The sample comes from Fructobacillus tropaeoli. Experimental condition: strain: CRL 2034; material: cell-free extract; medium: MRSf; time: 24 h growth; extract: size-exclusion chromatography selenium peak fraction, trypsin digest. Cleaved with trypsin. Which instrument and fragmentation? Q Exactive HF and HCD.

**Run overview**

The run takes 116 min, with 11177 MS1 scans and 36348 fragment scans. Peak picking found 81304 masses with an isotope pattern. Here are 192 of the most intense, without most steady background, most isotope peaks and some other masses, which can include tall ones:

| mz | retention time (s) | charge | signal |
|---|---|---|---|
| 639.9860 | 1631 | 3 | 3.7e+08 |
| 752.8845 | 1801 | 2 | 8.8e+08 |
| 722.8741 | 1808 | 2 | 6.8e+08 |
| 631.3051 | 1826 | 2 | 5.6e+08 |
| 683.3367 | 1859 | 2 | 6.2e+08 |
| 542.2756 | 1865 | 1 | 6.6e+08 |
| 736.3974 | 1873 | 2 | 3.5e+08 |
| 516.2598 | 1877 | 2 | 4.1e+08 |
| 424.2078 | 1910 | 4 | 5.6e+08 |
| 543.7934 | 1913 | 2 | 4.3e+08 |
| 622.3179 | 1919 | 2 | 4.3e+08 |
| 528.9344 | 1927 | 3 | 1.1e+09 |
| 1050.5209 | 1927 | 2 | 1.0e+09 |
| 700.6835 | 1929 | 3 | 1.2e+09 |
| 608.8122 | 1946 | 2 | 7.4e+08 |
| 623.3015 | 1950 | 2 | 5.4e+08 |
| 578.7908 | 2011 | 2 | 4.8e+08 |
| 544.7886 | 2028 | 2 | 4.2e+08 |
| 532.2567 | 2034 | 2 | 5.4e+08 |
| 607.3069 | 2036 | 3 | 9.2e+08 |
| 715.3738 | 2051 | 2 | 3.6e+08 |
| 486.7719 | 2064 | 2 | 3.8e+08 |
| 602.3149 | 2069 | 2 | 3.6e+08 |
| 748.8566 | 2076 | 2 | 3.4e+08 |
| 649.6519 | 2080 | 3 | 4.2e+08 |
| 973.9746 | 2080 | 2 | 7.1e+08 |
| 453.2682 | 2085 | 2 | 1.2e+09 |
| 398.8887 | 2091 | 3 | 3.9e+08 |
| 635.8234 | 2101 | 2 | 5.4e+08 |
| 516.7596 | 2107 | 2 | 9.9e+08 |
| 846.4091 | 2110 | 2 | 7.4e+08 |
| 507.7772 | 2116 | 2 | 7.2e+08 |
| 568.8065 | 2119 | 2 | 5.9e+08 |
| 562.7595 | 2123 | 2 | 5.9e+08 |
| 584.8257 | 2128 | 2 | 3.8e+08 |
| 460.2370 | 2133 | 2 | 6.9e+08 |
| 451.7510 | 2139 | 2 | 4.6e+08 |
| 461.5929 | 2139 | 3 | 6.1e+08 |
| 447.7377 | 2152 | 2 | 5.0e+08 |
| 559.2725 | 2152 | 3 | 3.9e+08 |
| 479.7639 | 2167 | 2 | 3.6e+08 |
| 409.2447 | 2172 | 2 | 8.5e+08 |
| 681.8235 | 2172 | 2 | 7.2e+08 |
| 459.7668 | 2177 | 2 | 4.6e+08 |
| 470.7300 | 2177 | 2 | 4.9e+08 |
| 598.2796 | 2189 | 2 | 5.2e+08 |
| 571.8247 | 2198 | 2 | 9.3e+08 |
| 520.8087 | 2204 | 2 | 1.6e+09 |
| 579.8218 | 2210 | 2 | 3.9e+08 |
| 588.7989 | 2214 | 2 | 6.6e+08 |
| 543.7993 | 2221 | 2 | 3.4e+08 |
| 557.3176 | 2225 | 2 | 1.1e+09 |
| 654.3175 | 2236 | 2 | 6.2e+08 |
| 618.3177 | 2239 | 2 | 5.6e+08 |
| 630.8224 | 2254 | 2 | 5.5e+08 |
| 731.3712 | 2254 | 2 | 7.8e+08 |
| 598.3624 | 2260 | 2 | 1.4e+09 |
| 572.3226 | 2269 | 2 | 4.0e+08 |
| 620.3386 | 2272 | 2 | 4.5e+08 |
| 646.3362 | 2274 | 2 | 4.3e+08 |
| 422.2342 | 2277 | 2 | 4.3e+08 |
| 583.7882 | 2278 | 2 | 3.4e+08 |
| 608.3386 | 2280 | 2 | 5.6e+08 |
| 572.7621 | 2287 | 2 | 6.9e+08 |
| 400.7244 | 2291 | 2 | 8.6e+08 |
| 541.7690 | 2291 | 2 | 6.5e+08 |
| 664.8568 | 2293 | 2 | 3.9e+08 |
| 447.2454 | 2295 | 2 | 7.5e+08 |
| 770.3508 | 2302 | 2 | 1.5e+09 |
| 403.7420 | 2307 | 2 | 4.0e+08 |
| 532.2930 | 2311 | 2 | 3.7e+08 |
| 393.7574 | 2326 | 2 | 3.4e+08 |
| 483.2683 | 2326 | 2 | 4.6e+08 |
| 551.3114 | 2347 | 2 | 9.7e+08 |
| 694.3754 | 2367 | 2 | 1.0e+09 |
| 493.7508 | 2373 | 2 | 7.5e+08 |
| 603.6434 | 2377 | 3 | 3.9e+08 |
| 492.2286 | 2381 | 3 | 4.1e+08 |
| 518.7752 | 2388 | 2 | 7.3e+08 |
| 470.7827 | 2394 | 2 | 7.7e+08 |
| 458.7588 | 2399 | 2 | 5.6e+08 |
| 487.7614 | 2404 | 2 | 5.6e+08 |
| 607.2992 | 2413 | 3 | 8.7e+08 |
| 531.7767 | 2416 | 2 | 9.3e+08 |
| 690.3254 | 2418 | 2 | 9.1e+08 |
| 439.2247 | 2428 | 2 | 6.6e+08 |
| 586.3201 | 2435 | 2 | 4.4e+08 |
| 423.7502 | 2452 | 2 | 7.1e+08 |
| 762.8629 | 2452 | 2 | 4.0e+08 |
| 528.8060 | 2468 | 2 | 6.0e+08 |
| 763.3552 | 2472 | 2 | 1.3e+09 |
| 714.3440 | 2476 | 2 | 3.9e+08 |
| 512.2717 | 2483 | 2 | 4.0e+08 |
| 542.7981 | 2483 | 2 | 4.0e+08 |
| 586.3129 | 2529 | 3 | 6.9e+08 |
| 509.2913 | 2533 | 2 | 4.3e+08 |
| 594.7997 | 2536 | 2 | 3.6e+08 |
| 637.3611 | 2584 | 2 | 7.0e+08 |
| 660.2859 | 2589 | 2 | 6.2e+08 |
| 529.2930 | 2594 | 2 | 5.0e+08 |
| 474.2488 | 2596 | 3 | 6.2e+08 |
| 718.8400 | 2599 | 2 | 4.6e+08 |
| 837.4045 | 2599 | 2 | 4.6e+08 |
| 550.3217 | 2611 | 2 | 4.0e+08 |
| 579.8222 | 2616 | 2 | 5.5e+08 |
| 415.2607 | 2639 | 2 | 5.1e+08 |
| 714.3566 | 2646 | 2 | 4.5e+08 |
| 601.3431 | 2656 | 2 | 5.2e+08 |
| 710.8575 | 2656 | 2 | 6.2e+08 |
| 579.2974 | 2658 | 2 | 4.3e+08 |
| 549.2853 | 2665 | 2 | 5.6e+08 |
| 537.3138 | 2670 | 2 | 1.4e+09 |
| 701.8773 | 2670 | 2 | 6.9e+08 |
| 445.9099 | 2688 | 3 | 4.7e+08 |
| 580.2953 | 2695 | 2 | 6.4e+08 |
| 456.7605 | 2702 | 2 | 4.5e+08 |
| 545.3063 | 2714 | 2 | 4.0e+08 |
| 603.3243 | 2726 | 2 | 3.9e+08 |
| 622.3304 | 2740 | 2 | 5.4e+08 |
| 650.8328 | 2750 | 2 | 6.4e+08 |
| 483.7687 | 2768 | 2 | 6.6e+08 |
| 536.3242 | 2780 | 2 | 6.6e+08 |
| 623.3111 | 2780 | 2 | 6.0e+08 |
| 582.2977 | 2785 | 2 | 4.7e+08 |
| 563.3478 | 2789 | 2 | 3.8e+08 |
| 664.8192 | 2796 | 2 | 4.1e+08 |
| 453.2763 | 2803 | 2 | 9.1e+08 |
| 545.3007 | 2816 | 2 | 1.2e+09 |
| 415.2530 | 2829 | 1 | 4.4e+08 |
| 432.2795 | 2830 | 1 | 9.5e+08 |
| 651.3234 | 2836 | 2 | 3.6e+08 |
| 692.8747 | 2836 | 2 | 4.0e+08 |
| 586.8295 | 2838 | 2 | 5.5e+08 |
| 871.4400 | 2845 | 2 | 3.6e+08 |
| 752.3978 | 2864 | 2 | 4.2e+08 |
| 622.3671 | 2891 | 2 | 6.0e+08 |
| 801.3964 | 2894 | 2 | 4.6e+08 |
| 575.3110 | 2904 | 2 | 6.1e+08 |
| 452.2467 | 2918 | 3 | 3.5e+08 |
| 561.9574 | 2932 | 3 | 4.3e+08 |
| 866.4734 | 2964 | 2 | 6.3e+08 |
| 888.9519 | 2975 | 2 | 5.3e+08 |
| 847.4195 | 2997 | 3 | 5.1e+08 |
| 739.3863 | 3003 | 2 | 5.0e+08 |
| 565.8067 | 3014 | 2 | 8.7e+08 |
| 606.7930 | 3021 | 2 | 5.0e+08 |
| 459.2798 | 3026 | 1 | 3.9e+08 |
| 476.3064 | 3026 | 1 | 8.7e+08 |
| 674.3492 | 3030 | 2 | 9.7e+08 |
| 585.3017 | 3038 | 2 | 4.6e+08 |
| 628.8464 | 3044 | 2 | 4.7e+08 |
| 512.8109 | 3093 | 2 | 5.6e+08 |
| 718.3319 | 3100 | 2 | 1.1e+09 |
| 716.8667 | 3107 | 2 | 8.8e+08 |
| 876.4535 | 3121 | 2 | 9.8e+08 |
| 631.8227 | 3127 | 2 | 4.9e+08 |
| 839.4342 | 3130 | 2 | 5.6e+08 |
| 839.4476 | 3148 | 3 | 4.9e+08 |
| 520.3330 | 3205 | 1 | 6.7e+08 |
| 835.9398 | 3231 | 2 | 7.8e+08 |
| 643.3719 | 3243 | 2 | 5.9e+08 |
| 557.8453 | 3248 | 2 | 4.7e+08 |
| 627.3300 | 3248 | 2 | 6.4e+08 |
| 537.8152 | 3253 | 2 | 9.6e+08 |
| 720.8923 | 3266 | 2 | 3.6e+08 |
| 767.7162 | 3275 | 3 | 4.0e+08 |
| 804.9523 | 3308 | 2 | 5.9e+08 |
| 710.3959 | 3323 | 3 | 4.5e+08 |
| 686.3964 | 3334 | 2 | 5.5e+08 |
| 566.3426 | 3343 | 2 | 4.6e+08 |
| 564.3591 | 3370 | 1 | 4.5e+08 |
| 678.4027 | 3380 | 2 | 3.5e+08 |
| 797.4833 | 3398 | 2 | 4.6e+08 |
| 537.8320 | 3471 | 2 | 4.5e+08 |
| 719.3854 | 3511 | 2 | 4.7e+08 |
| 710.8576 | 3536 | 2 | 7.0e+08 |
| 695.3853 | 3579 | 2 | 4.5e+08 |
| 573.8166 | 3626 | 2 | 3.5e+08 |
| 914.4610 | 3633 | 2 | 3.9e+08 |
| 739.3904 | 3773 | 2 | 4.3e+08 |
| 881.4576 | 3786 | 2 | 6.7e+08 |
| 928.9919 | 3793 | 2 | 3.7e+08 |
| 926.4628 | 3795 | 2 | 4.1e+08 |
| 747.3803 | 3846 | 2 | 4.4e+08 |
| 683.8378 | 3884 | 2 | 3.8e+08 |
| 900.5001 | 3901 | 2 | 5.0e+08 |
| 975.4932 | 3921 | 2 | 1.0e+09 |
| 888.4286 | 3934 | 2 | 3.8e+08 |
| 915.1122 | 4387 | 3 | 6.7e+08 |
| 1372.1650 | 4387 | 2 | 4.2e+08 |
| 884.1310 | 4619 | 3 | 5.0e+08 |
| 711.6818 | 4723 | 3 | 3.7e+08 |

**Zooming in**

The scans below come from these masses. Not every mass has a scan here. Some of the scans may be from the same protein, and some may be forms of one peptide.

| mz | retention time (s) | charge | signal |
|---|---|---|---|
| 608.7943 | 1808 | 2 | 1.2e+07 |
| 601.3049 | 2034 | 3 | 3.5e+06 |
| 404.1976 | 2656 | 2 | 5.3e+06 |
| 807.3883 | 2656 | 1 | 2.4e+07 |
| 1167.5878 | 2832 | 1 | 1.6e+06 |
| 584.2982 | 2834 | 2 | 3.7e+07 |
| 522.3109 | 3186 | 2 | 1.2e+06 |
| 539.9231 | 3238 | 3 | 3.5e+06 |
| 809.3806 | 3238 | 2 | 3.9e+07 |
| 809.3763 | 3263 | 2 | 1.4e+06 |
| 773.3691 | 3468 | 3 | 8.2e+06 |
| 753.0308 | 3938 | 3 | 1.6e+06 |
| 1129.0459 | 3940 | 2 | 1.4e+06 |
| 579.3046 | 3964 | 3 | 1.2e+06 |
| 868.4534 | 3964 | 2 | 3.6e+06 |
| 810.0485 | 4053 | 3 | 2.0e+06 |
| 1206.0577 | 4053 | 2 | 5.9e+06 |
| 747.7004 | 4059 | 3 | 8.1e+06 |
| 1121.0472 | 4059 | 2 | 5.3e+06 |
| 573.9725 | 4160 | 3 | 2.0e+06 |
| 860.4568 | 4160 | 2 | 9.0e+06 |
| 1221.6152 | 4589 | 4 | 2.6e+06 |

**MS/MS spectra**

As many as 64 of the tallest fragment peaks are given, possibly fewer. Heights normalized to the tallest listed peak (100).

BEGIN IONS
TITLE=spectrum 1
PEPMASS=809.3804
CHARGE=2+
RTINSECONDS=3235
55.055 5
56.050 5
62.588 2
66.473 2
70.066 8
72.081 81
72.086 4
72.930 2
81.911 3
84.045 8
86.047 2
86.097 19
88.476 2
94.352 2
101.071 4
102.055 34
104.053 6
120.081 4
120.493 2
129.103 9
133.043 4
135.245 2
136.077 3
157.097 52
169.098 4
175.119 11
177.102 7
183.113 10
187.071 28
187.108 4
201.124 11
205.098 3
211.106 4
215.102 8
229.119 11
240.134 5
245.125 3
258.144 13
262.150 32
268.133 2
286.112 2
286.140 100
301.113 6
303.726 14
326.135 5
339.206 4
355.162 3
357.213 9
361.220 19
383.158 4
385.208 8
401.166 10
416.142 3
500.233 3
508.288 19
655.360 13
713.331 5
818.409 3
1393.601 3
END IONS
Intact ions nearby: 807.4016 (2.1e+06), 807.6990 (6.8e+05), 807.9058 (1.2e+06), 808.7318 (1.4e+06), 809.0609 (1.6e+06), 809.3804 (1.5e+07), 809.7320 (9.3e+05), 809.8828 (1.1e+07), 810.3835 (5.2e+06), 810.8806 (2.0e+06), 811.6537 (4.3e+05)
Rank 1: VGEVDGQDYFFVSR - secure, 99%
Interpreted peaks:
mz,ion
286.140,b3
72.081,imm. V
157.097,b2
102.055,imm. E
262.150,y2
187.071,GE internal
361.220,y3
508.288,y4
258.144,a3
655.360,y5
175.119,y1
201.124,EV-CO internal
229.119,EV internal
401.166,GEVD internal
357.213,a4
129.103,a2
385.208,b4
84.045,imm. E-H2O
215.102,VD internal
301.113,DGQ internal
120.081,imm. F
101.071,imm. Q
169.098,VS-H2O internal
187.108,VS internal
211.106,EV-H2O internal
245.125,y2-NH3
500.233,b5
136.077,imm. Y
416.142,DGQD internal
268.133,b3-H2O

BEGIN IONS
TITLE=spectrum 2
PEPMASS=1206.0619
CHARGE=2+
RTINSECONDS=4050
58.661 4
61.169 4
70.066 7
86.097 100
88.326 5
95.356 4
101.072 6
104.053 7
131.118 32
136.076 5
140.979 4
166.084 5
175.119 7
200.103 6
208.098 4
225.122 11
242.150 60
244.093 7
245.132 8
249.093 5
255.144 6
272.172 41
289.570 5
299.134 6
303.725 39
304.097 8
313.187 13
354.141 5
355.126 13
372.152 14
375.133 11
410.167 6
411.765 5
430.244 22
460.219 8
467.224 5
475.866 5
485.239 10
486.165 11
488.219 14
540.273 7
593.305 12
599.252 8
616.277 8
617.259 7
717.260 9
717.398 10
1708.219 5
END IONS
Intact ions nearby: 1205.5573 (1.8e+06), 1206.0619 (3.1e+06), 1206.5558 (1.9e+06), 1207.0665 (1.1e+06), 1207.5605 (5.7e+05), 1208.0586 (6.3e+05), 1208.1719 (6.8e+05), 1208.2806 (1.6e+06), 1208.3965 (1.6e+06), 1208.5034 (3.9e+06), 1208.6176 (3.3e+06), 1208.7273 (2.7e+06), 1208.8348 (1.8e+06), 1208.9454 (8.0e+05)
Rank 1: IQAGDMLEYAEYVGNYYGTPR isolated at M+1 - probable, 90%
Interpreted peaks:
mz,ion
86.097,imm. L/I
242.150,b2
272.172,y2
430.244,y4
372.152,QAGD internal
313.187,b3
593.305,y5
225.122,b2-NH3
375.133,AGDM internal
485.239,b5
245.132,ML internal
599.252,b6-NH3
304.097,GDM internal
616.277,b6
175.119,y1
244.093,AGD internal
104.053,imm. M
70.066,imm. P
200.103,QA internal
255.144,y2-NH3
101.072,imm. Q
136.076,imm. Y
467.224,b5-H2O

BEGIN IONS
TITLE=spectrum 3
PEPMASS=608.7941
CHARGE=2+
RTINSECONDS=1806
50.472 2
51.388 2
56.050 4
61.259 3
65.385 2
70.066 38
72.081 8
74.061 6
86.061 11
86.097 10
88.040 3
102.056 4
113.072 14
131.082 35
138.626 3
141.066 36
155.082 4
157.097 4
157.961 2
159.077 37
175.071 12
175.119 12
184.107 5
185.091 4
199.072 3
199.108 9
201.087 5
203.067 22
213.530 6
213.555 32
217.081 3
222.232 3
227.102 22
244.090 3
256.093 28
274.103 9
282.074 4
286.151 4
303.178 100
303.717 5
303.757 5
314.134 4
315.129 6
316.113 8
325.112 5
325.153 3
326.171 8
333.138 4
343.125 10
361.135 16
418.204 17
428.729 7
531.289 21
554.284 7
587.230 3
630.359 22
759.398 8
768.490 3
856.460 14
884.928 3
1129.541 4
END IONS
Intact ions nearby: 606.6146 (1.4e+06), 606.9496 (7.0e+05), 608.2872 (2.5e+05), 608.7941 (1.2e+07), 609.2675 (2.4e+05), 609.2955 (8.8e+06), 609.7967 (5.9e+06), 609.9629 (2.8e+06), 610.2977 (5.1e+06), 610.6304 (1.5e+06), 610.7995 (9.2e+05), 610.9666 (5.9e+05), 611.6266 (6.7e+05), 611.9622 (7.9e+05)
Rank 1: GTDSPEVIDQR - secure, 99%
Interpreted peaks:
mz,ion
303.178,y2
70.066,imm. P
159.077,b2
141.066,b2-H2O
131.082,a2
256.093,b3-H2O
227.102,PE internal
630.359,y5
203.067,DS internal
531.289,y4
418.204,y3
361.135,b4
856.460,y7
175.119,y1
175.071,DS-CO internal
343.125,b4-H2O
86.097,imm. L/I
199.108,PE-CO internal
274.103,b3
72.081,imm. V
326.171,PEV internal
759.398,y6
428.729,y7(2+)
554.284,PEVID internal
74.061,imm. T
286.151,y2-NH3
185.091,SP internal
333.138,a4
102.056,imm. E
314.134,SPE internal
157.097,SP-CO internal
587.230,b6
217.081,TD internal
199.072,TD-H2O internal
88.040,imm. D

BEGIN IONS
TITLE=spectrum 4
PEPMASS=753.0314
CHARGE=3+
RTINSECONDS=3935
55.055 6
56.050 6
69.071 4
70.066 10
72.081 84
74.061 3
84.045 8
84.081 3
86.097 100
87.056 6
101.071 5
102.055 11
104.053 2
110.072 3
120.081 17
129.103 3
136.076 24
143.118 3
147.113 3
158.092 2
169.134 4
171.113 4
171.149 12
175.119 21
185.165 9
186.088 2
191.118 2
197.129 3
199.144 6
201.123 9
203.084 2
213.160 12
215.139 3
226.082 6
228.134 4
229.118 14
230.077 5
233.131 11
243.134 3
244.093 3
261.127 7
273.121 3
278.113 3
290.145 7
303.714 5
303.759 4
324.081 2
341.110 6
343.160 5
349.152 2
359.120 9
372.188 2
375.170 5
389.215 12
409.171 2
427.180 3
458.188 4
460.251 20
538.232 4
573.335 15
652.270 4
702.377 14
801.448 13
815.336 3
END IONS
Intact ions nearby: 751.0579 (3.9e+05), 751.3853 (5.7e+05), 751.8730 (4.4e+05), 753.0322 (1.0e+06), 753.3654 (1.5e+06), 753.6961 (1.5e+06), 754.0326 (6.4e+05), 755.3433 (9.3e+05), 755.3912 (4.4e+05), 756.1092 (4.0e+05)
Rank 1: M(ox)INYNYAVENDIVELAVDR - secure, 99%
Interpreted peaks:
mz,ion
86.097,imm. L/I
72.081,imm. V
136.076,imm. Y
175.119,y1
460.251,y4
573.335,y5
702.377,y6
229.118,VE internal
801.448,y7
389.215,y3
213.160,IV internal
102.055,imm. E
233.131,a2
185.165,IV-CO internal
359.120,END internal
201.123,VE-CO internal
84.045,imm. E-H2O
261.127,b2
290.145,y2
341.110,END-H2O internal
87.056,imm. N
226.082,EN-H2O internal
375.170,b3
230.077,ND internal
343.160,VEN internal
228.134,IN internal
652.270,b5
171.113,AV internal
458.188,VEND internal
538.232,b4
273.121,y2-NH3
143.118,AV-CO internal
243.134,EL internal
278.113,NY internal
197.129,b2-CH4SO
244.093,EN internal
815.336,b6
215.139,EL-CO internal
104.053,imm. M
372.188,y3-NH3
349.152,NYA internal
158.092,y1-NH3

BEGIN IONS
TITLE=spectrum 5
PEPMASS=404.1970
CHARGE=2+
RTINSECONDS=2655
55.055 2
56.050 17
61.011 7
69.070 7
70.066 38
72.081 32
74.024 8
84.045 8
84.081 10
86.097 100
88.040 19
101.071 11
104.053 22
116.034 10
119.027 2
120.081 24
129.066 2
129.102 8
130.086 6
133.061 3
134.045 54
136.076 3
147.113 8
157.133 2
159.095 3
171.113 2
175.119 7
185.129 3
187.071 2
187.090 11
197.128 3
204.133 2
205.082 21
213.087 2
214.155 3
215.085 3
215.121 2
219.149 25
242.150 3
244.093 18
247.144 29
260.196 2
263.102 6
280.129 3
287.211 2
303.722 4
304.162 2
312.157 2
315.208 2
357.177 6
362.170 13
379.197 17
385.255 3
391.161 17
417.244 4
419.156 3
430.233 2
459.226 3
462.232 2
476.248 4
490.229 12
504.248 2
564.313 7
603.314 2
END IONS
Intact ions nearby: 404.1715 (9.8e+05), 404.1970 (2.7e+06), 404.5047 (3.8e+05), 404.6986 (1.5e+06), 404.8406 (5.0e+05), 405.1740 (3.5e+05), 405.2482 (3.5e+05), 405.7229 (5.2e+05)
Rank 1: VFDQIAD - secure, 98%
Interpreted peaks:
mz,ion
86.097,imm. L/I
134.045,y1
72.081,imm. V
247.144,b2
219.149,a2
120.081,imm. F
205.082,y2
88.040,imm. D
244.093,DQ internal
391.161,FDQ internal
362.170,b3
490.229,b4
101.071,imm. Q
116.034,y1-H2O
84.045,imm. Q-NH3
357.177,DQI internal
263.102,FD internal
214.155,QI-CO internal
242.150,QI internal
185.129,IA internal
187.071,y2-H2O
157.133,IA-CO internal
504.248,FDQI internal
462.232,a4
603.314,b5

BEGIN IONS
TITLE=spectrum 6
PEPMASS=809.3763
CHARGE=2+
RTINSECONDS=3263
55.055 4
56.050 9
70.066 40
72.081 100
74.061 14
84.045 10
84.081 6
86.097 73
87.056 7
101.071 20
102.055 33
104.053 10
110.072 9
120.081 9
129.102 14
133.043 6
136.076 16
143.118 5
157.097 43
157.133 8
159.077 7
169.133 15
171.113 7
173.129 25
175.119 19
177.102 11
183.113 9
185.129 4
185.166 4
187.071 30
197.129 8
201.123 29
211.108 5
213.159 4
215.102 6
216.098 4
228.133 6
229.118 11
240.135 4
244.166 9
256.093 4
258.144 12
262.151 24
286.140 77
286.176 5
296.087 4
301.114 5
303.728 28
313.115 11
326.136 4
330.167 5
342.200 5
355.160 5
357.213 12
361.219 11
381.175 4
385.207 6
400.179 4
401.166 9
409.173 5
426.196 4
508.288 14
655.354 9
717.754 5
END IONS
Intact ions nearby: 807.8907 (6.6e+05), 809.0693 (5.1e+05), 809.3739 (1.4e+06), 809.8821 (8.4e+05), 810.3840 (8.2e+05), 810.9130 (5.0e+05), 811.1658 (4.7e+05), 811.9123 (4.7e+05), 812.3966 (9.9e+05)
Same precursor as scan 1 and at about the same time. Shared peaks include scan 1's b2, b3, b4, y1, y2, y3, y4 and y5.
Rank 1: VGEVDGQDYFFVSR - probable, 90%
Interpreted peaks:
mz,ion
72.081,imm. V
286.140,b3
157.097,b2
102.055,imm. E
262.151,y2
101.071,imm. Q
175.119,y1
136.076,imm. Y
129.102,a2
508.288,y4
357.213,a4
258.144,a3
361.219,y3
84.045,imm. E-H2O
401.166,GEVD internal
120.081,imm. F
655.354,y5
385.207,b4
301.114,DGQ internal

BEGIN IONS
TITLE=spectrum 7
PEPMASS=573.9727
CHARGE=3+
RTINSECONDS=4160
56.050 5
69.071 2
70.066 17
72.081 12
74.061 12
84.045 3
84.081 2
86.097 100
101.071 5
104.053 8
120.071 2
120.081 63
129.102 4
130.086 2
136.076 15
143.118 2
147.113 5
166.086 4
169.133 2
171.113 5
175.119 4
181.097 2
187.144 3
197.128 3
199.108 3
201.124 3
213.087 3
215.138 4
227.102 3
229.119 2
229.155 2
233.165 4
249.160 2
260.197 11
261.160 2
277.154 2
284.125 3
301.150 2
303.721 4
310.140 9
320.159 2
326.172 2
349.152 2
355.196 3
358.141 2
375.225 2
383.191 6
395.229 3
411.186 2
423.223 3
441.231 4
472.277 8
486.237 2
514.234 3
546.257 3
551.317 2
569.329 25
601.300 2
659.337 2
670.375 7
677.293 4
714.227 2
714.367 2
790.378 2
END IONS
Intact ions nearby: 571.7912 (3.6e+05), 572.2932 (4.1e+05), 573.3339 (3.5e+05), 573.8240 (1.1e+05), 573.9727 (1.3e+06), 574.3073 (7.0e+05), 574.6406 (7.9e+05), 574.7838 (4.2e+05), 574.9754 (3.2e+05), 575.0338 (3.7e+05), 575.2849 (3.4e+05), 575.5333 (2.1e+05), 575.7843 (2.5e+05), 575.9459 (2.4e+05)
Rank 1: MPEGVYIFLTPPDIK - secure, 99%
Interpreted peaks:
mz,ion
86.097,imm. L/I
120.081,imm. F
569.329,y5
70.066,imm. P
136.076,imm. Y
74.061,y1(2+)
72.081,imm. V
260.197,y2
310.140,PPD internal
104.053,imm. M
472.277,y4
670.375,y6
383.191,PEGV internal
171.113,TP-CO internal
147.113,y1
677.293,b6
233.165,IF-CO internal
129.102,y1-H2O
215.138,LT internal
284.125,PEG internal
546.257,PEGVY internal
199.108,TP internal
423.223,PPDI internal
514.234,b5
84.045,imm. E-H2O
227.102,PE internal
187.144,LT-CO internal
201.124,DI-CO internal
213.087,PD internal
197.128,LT-H2O internal
261.160,IF internal
181.097,TP-H2O internal
84.081,imm. K-NH3
411.186,TPPD internal
375.225,y3
486.237,a5
790.378,b7
326.172,PDI internal
277.154,YI internal
551.317,y5-H2O
659.337,PEGVYI internal
229.119,DI internal
130.086,y1-NH3
320.159,GVY internal
249.160,YI-CO internal
358.141,b3

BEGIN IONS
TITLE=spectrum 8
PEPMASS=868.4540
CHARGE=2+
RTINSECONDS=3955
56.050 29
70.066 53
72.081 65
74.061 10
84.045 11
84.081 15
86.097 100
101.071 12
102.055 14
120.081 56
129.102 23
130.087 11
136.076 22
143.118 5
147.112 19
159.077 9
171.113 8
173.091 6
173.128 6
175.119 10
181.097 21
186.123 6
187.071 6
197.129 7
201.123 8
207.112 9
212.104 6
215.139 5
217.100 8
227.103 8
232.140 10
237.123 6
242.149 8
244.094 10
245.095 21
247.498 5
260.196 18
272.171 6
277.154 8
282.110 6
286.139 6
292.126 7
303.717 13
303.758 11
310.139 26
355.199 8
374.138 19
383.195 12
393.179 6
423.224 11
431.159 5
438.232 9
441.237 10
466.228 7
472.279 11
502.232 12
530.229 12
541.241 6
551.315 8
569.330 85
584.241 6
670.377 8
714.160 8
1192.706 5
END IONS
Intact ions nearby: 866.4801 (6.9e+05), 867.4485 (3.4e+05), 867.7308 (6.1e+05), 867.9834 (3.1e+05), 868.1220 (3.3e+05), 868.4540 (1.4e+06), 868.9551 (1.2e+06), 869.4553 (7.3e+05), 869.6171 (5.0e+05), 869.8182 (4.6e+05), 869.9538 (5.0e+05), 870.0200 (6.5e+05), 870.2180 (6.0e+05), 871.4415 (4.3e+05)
Compared with scan 7, this peptide measures about 16.00 Da heavier. Shared peaks include that scan's y1, y2, y4, y5 and y6. Shifted by that mass: scan 7's b3 to 374.138, b5 to 530.229.
Rank 1: M(ox)PEGVYIFLTPPDIK - secure, 99%
Interpreted peaks:
mz,ion
86.097,imm. L/I
569.330,y5
72.081,imm. V
120.081,imm. F
70.066,imm. P
310.139,b3-CH4SO
129.102,y1-H2O
136.076,imm. Y
181.097,b2-CH4SO
245.095,b2
147.112,y1
374.138,b3
260.196,y2
84.081,imm. K-NH3
102.055,imm. E
502.232,a5
383.195,PEGV internal
530.229,b5
84.045,imm. E-H2O
472.279,y4
130.087,y1-NH3
423.224,PPDI internal
74.061,imm. T
159.077,EG-CO internal
227.103,PE internal
217.100,a2
277.154,YI internal
551.315,y5-H2O
670.377,y6
466.228,b5-CH4SO
197.129,LT-H2O internal
286.139,EGV internal
187.071,EG internal
215.139,LT internal
431.159,b4

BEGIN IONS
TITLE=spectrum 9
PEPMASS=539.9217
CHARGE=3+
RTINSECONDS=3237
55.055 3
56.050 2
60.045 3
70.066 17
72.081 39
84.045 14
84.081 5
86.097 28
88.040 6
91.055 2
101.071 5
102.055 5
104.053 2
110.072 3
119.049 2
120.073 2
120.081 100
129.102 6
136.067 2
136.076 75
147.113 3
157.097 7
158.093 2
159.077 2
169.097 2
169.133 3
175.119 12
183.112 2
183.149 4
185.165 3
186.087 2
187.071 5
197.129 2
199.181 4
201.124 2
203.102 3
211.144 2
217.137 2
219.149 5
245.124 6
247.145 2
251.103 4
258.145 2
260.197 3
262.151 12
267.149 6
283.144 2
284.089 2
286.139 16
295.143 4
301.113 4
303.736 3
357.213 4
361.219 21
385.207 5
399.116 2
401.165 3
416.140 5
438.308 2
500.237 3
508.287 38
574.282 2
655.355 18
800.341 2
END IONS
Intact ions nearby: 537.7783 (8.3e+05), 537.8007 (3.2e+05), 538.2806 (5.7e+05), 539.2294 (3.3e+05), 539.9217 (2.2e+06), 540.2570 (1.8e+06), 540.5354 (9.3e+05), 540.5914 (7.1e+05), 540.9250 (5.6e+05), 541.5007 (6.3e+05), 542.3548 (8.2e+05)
The same neutral mass as scan 1, in a different charge state and at about the same time. The peaks in common include that scan's b3, b4, b5, y1, y2, y3, y4 and y5.
Rank 1: VGEVDGQDYFFVSR - secure, 99%
Interpreted peaks:
mz,ion
120.081,imm. F
136.076,imm. Y
72.081,imm. V
508.287,y4
361.219,y3
655.355,y5
286.139,b3
84.045,imm. E-H2O
262.151,y2
175.119,y1
157.097,b2
129.102,a2
245.124,y2-NH3
88.040,imm. D
267.149,FF-CO internal
187.071,GE internal
102.055,imm. E
385.207,b4
101.071,imm. Q
416.140,DGQD internal
219.149,FV-CO internal
295.143,FF internal
357.213,a4
301.113,DGQ internal
401.165,GEVD internal
500.237,b5
60.045,imm. S
247.145,FV internal
158.093,y1-NH3
186.087,GQ internal
258.145,a3
159.077,GE-CO internal
800.341,b8

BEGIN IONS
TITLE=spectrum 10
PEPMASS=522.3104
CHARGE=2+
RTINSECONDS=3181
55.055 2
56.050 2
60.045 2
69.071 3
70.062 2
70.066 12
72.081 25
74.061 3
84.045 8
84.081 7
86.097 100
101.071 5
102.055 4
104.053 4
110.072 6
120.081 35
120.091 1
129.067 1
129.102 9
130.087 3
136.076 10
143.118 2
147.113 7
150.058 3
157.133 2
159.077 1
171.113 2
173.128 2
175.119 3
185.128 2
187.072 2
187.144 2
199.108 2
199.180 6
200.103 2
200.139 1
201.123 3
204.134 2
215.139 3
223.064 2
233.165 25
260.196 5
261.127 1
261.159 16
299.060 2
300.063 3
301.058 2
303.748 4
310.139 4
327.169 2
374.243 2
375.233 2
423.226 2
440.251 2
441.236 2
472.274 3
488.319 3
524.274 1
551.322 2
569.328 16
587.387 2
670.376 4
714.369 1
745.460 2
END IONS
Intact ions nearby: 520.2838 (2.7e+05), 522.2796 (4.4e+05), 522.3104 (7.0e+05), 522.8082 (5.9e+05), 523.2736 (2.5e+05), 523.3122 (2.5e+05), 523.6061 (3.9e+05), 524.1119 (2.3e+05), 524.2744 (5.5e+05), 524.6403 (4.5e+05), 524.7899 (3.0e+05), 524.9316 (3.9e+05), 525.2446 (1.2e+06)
Compared with scan 7, this peptide measures about 676.29 Da lighter. Shared peaks include scan 7's y1, y2, y4, y5 and y6.
Rank 1: IFLTPPDIK - secure, 99%
Interpreted peaks:
mz,ion
86.097,imm. L/I
120.081,imm. F
233.165,a2
569.328,y5
261.159,b2
70.066,imm. P
129.102,y1-H2O
84.081,imm. K-NH3
147.113,y1
260.196,y2
310.139,PPD internal
670.376,y6
74.061,imm. T
472.274,y4
130.087,y1-NH3
215.139,LT internal
171.113,TP-CO internal
187.144,LT-CO internal
551.322,y5-H2O
423.226,PPDI internal
199.108,TP internal
374.243,b3

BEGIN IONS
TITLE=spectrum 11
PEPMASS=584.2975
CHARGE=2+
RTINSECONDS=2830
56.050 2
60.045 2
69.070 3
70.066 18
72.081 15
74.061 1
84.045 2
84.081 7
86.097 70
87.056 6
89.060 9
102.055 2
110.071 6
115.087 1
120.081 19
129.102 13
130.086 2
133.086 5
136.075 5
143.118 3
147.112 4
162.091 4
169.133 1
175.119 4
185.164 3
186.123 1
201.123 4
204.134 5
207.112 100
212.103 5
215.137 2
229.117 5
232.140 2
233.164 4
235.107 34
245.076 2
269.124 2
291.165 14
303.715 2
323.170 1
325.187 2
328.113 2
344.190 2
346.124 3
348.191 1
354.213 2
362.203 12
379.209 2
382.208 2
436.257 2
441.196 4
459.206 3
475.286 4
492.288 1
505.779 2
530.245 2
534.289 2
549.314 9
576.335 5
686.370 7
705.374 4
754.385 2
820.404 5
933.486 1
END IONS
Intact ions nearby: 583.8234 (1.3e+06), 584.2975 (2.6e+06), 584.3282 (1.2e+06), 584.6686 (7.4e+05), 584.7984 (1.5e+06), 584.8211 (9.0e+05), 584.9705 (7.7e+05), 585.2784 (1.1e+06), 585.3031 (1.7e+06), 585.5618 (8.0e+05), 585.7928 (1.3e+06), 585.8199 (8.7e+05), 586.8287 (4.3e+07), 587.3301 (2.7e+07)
Rank 1: SFIDETLASGK - secure, 99%
Interpreted peaks:
mz,ion
207.112,a2
86.097,imm. L/I
235.107,b2
120.081,imm. F
291.165,y3
129.102,y1-H2O
362.203,y4
84.081,imm. K-NH3
576.335,y6
204.134,y2
229.117,ID internal
820.404,y8
475.286,y5
147.112,y1
201.123,ID-CO internal
705.374,y7
346.124,DET internal
459.206,IDET internal
328.113,DET-H2O internal
130.086,y1-NH3
84.045,imm. E-H2O
102.055,imm. E
245.076,DE internal
60.045,a1
215.137,TL internal
344.190,y4-H2O
74.061,imm. T
348.191,b3
186.123,y2-H2O
933.486,y9

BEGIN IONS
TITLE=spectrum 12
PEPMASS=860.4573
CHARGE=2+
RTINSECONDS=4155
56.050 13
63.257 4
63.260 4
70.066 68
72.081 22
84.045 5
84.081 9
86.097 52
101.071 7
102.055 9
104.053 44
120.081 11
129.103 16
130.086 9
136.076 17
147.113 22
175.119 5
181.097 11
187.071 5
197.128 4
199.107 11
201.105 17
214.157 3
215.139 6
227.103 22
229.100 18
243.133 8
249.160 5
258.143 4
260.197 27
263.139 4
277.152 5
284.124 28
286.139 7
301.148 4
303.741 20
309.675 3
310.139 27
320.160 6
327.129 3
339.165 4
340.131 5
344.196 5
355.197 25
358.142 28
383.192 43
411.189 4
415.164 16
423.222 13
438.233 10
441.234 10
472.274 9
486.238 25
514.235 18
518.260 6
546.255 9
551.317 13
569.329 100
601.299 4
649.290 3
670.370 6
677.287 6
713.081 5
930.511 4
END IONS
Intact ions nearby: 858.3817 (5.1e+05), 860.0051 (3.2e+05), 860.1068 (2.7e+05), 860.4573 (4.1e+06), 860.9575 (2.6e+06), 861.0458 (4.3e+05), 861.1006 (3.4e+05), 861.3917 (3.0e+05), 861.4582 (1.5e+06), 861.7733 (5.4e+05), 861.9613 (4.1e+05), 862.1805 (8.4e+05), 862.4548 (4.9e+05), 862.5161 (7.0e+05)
The same neutral mass as scan 7, at another charge and at about the same time. Shared peaks include scan 7's b3, b5, b6, y1, y2, y4, y5 and y6.
Rank 1: MPEGVYIFLTPPDIK - secure, 99%
Interpreted peaks:
mz,ion
569.329,y5
70.066,imm. P
86.097,imm. L/I
104.053,imm. M
383.192,PEGV internal
358.142,b3
284.124,PEG internal
310.139,PPD internal
260.197,y2
486.238,a5
72.081,imm. V
227.103,PE internal
147.113,y1
514.235,b5
229.100,b2
201.105,a2
136.076,imm. Y
415.164,b4
129.103,y1-H2O
423.222,PPDI internal
551.317,y5-H2O
199.107,TP internal
120.081,imm. F
181.097,TP-H2O internal
102.055,imm. E
84.081,imm. K-NH3
546.255,PEGVY internal
130.086,y1-NH3
472.274,y4
286.139,EGV internal
215.139,LT internal
670.370,y6
320.160,GVY internal
677.287,b6
249.160,YI-CO internal
84.045,imm. E-H2O
340.131,b3-H2O
277.152,YI internal
187.071,EG internal
197.128,LT-H2O internal
411.189,TPPD internal
263.139,VY internal

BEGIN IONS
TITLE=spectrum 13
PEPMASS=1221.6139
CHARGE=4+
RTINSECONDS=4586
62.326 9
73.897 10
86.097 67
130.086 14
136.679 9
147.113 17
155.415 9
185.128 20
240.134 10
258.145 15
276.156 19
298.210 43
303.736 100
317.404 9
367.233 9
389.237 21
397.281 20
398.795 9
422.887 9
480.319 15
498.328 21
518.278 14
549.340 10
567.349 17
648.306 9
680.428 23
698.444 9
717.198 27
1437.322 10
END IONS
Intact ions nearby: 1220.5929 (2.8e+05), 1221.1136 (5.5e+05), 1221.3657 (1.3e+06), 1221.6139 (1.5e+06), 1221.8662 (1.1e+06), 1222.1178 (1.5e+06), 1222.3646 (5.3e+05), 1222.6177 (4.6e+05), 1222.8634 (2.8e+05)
Rank 1: unidentified

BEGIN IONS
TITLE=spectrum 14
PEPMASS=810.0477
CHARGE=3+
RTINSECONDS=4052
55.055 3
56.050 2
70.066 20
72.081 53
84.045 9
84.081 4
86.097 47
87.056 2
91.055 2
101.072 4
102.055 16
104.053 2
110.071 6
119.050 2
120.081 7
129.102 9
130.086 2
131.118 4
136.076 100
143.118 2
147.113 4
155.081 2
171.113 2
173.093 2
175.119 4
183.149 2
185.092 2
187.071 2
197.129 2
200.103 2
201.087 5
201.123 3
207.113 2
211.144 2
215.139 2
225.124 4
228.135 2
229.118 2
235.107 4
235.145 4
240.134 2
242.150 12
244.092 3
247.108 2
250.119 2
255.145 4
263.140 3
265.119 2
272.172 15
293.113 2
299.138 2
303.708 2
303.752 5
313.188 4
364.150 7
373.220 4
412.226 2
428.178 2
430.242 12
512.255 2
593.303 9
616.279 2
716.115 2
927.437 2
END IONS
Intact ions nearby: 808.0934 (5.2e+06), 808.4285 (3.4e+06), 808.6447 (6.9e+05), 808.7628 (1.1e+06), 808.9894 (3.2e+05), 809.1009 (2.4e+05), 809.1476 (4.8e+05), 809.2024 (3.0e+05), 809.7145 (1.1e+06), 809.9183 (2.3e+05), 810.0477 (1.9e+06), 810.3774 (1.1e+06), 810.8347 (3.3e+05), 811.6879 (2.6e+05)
Rank 1: IQAGDM(ox)LEYAEYVGNYYGTPR isolated at M+2 - uncertain, 60%
Interpreted peaks:
mz,ion
136.076,imm. Y
72.081,imm. V
86.097,imm. L/I
70.066,imm. P
102.055,imm. E
272.172,y2
430.242,y4
242.150,b2
593.303,y5
84.045,imm. E-H2O
364.150,EYA internal
201.087,AE internal
373.220,y3
235.145,YV-CO internal
225.124,b2-NH3
313.188,b3
235.107,YA internal
175.119,y1
101.072,imm. Q
255.145,y2-NH3
263.140,YV internal
244.092,AGD internal
207.113,y4-NH3(2+)
293.113,EY internal
87.056,imm. N
927.437,y8
265.119,EY-CO internal
104.053,imm. M
412.226,y4-H2O
200.103,QA internal
173.093,AE-CO internal

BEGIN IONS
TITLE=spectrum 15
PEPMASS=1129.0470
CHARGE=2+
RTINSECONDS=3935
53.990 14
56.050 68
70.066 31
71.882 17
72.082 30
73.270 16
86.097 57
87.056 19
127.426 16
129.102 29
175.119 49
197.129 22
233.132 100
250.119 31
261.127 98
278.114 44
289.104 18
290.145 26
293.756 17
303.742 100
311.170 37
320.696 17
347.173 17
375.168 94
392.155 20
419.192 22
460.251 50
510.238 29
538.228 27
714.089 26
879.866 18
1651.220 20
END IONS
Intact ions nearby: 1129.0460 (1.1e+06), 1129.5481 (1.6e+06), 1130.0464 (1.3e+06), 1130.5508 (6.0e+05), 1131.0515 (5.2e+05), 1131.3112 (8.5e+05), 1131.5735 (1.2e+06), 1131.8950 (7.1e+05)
The same neutral mass as scan 4, in a different charge state and at about the same time. The peaks in common include that scan's b2, b3, b4, y1, y2 and y4.
Rank 1: M(ox)INYNYAVENDIVELAVDR - probable, 90%
Interpreted peaks:
mz,ion
233.132,a2
261.127,b2
375.168,b3
86.097,imm. L/I
460.251,y4
175.119,y1
278.114,NY internal
311.170,b3-CH4SO
250.119,NY-CO internal
72.082,imm. V
510.238,a4
538.228,b4
290.145,y2
197.129,b2-CH4SO
392.155,NYN internal
87.056,imm. N
347.173,a3

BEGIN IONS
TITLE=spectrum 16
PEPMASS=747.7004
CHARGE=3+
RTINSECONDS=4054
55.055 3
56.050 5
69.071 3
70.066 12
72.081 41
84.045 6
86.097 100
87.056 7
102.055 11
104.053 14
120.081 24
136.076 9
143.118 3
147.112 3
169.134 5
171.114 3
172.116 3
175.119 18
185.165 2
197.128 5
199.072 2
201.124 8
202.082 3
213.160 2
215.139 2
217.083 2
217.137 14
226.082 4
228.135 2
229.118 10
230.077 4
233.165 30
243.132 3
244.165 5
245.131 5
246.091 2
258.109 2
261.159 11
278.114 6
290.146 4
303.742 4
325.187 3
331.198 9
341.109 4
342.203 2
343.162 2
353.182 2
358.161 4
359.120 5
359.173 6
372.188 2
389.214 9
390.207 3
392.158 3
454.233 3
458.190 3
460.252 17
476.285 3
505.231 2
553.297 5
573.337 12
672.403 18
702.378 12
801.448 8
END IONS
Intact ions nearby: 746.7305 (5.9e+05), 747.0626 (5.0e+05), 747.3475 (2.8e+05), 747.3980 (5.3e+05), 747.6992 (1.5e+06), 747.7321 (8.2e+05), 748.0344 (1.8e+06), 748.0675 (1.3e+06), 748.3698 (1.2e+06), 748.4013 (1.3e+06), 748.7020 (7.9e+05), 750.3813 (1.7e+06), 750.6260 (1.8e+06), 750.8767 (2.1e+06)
Compared with scan 4, this peptide measures about 15.99 Da lighter. Shared peaks include scan 4's y1, y2, y3, y4, y5, y6 and y7. Shifted by that mass: that scan's b2 to 245.131, b3 to 359.173.
Rank 1: MINYNYAVENDIVELAVDR - secure, 99%
Interpreted peaks:
mz,ion
86.097,imm. L/I
72.081,imm. V
175.119,y1
460.252,y4
217.137,a2
104.053,imm. M
573.337,y5
702.378,y6
102.055,imm. E
229.118,VE internal
136.076,imm. Y
389.214,y3
801.448,y7
201.124,VE-CO internal
87.056,imm. N
84.045,imm. E-H2O
278.114,NY internal
359.173,b3
245.131,b2
359.120,END internal
290.146,y2
341.109,END-H2O internal
230.077,ND internal
243.132,EL internal
202.082,ND-CO internal
143.118,AV-CO internal
458.190,VEND internal
392.158,NYN internal
171.114,AV internal
215.139,EL-CO internal
343.162,VEN internal
213.160,IV internal
228.135,IN internal
185.165,IV-CO internal
372.188,y3-NH3
342.203,IVE internal

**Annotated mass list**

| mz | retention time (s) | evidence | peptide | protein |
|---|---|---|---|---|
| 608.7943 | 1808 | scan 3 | GTDSPEVIDQR | gmk |
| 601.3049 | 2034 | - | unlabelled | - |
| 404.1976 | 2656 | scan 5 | VFDQIAD | gmk |
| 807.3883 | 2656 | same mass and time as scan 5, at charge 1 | VFDQIAD | gmk |
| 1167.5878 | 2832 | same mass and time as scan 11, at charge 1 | SFIDETLASGK | gmk |
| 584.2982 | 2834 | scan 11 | SFIDETLASGK | gmk |
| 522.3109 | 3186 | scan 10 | IFLTPPDIK | gmk |
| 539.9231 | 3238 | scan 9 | VGEVDGQDYFFVSR | gmk |
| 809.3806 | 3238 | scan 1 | VGEVDGQDYFFVSR | gmk |
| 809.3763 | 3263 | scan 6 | VGEVDGQDYFFVSR | gmk |
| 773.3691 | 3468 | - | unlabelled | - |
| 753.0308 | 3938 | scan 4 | M(ox)INYNYAVENDIVELAVDR | gmk |
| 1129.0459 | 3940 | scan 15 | M(ox)INYNYAVENDIVELAVDR | gmk |
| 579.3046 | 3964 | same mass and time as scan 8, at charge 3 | M(ox)PEGVYIFLTPPDIK | gmk |
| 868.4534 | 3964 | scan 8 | M(ox)PEGVYIFLTPPDIK | gmk |
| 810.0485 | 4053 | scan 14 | IQAGDM(ox)LEYAEYVGNYYGTPR isolated at M+2 (uncertain) | gmk, if the peptide is right |
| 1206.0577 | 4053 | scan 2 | IQAGDMLEYAEYVGNYYGTPR isolated at M+1 | gmk |
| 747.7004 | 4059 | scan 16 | MINYNYAVENDIVELAVDR | gmk |
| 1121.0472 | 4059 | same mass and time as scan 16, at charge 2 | MINYNYAVENDIVELAVDR | gmk |
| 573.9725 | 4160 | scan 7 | MPEGVYIFLTPPDIK | gmk |
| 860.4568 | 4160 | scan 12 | MPEGVYIFLTPPDIK | gmk |
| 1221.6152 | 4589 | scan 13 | unlabelled | - |

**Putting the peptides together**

- Scans 1, 2, 3, 4, 5, 6, 7, 8, 9, 10, 11, 12, 15 and 16: 8 peptides of Guanylate kinase (gmk, A0ABN9YTQ3). These scans cover residues 46-59, 66-97, 115-129, 139-149, 160-178 and 193-199 of its 199 residues. Scan 14 may belong here too.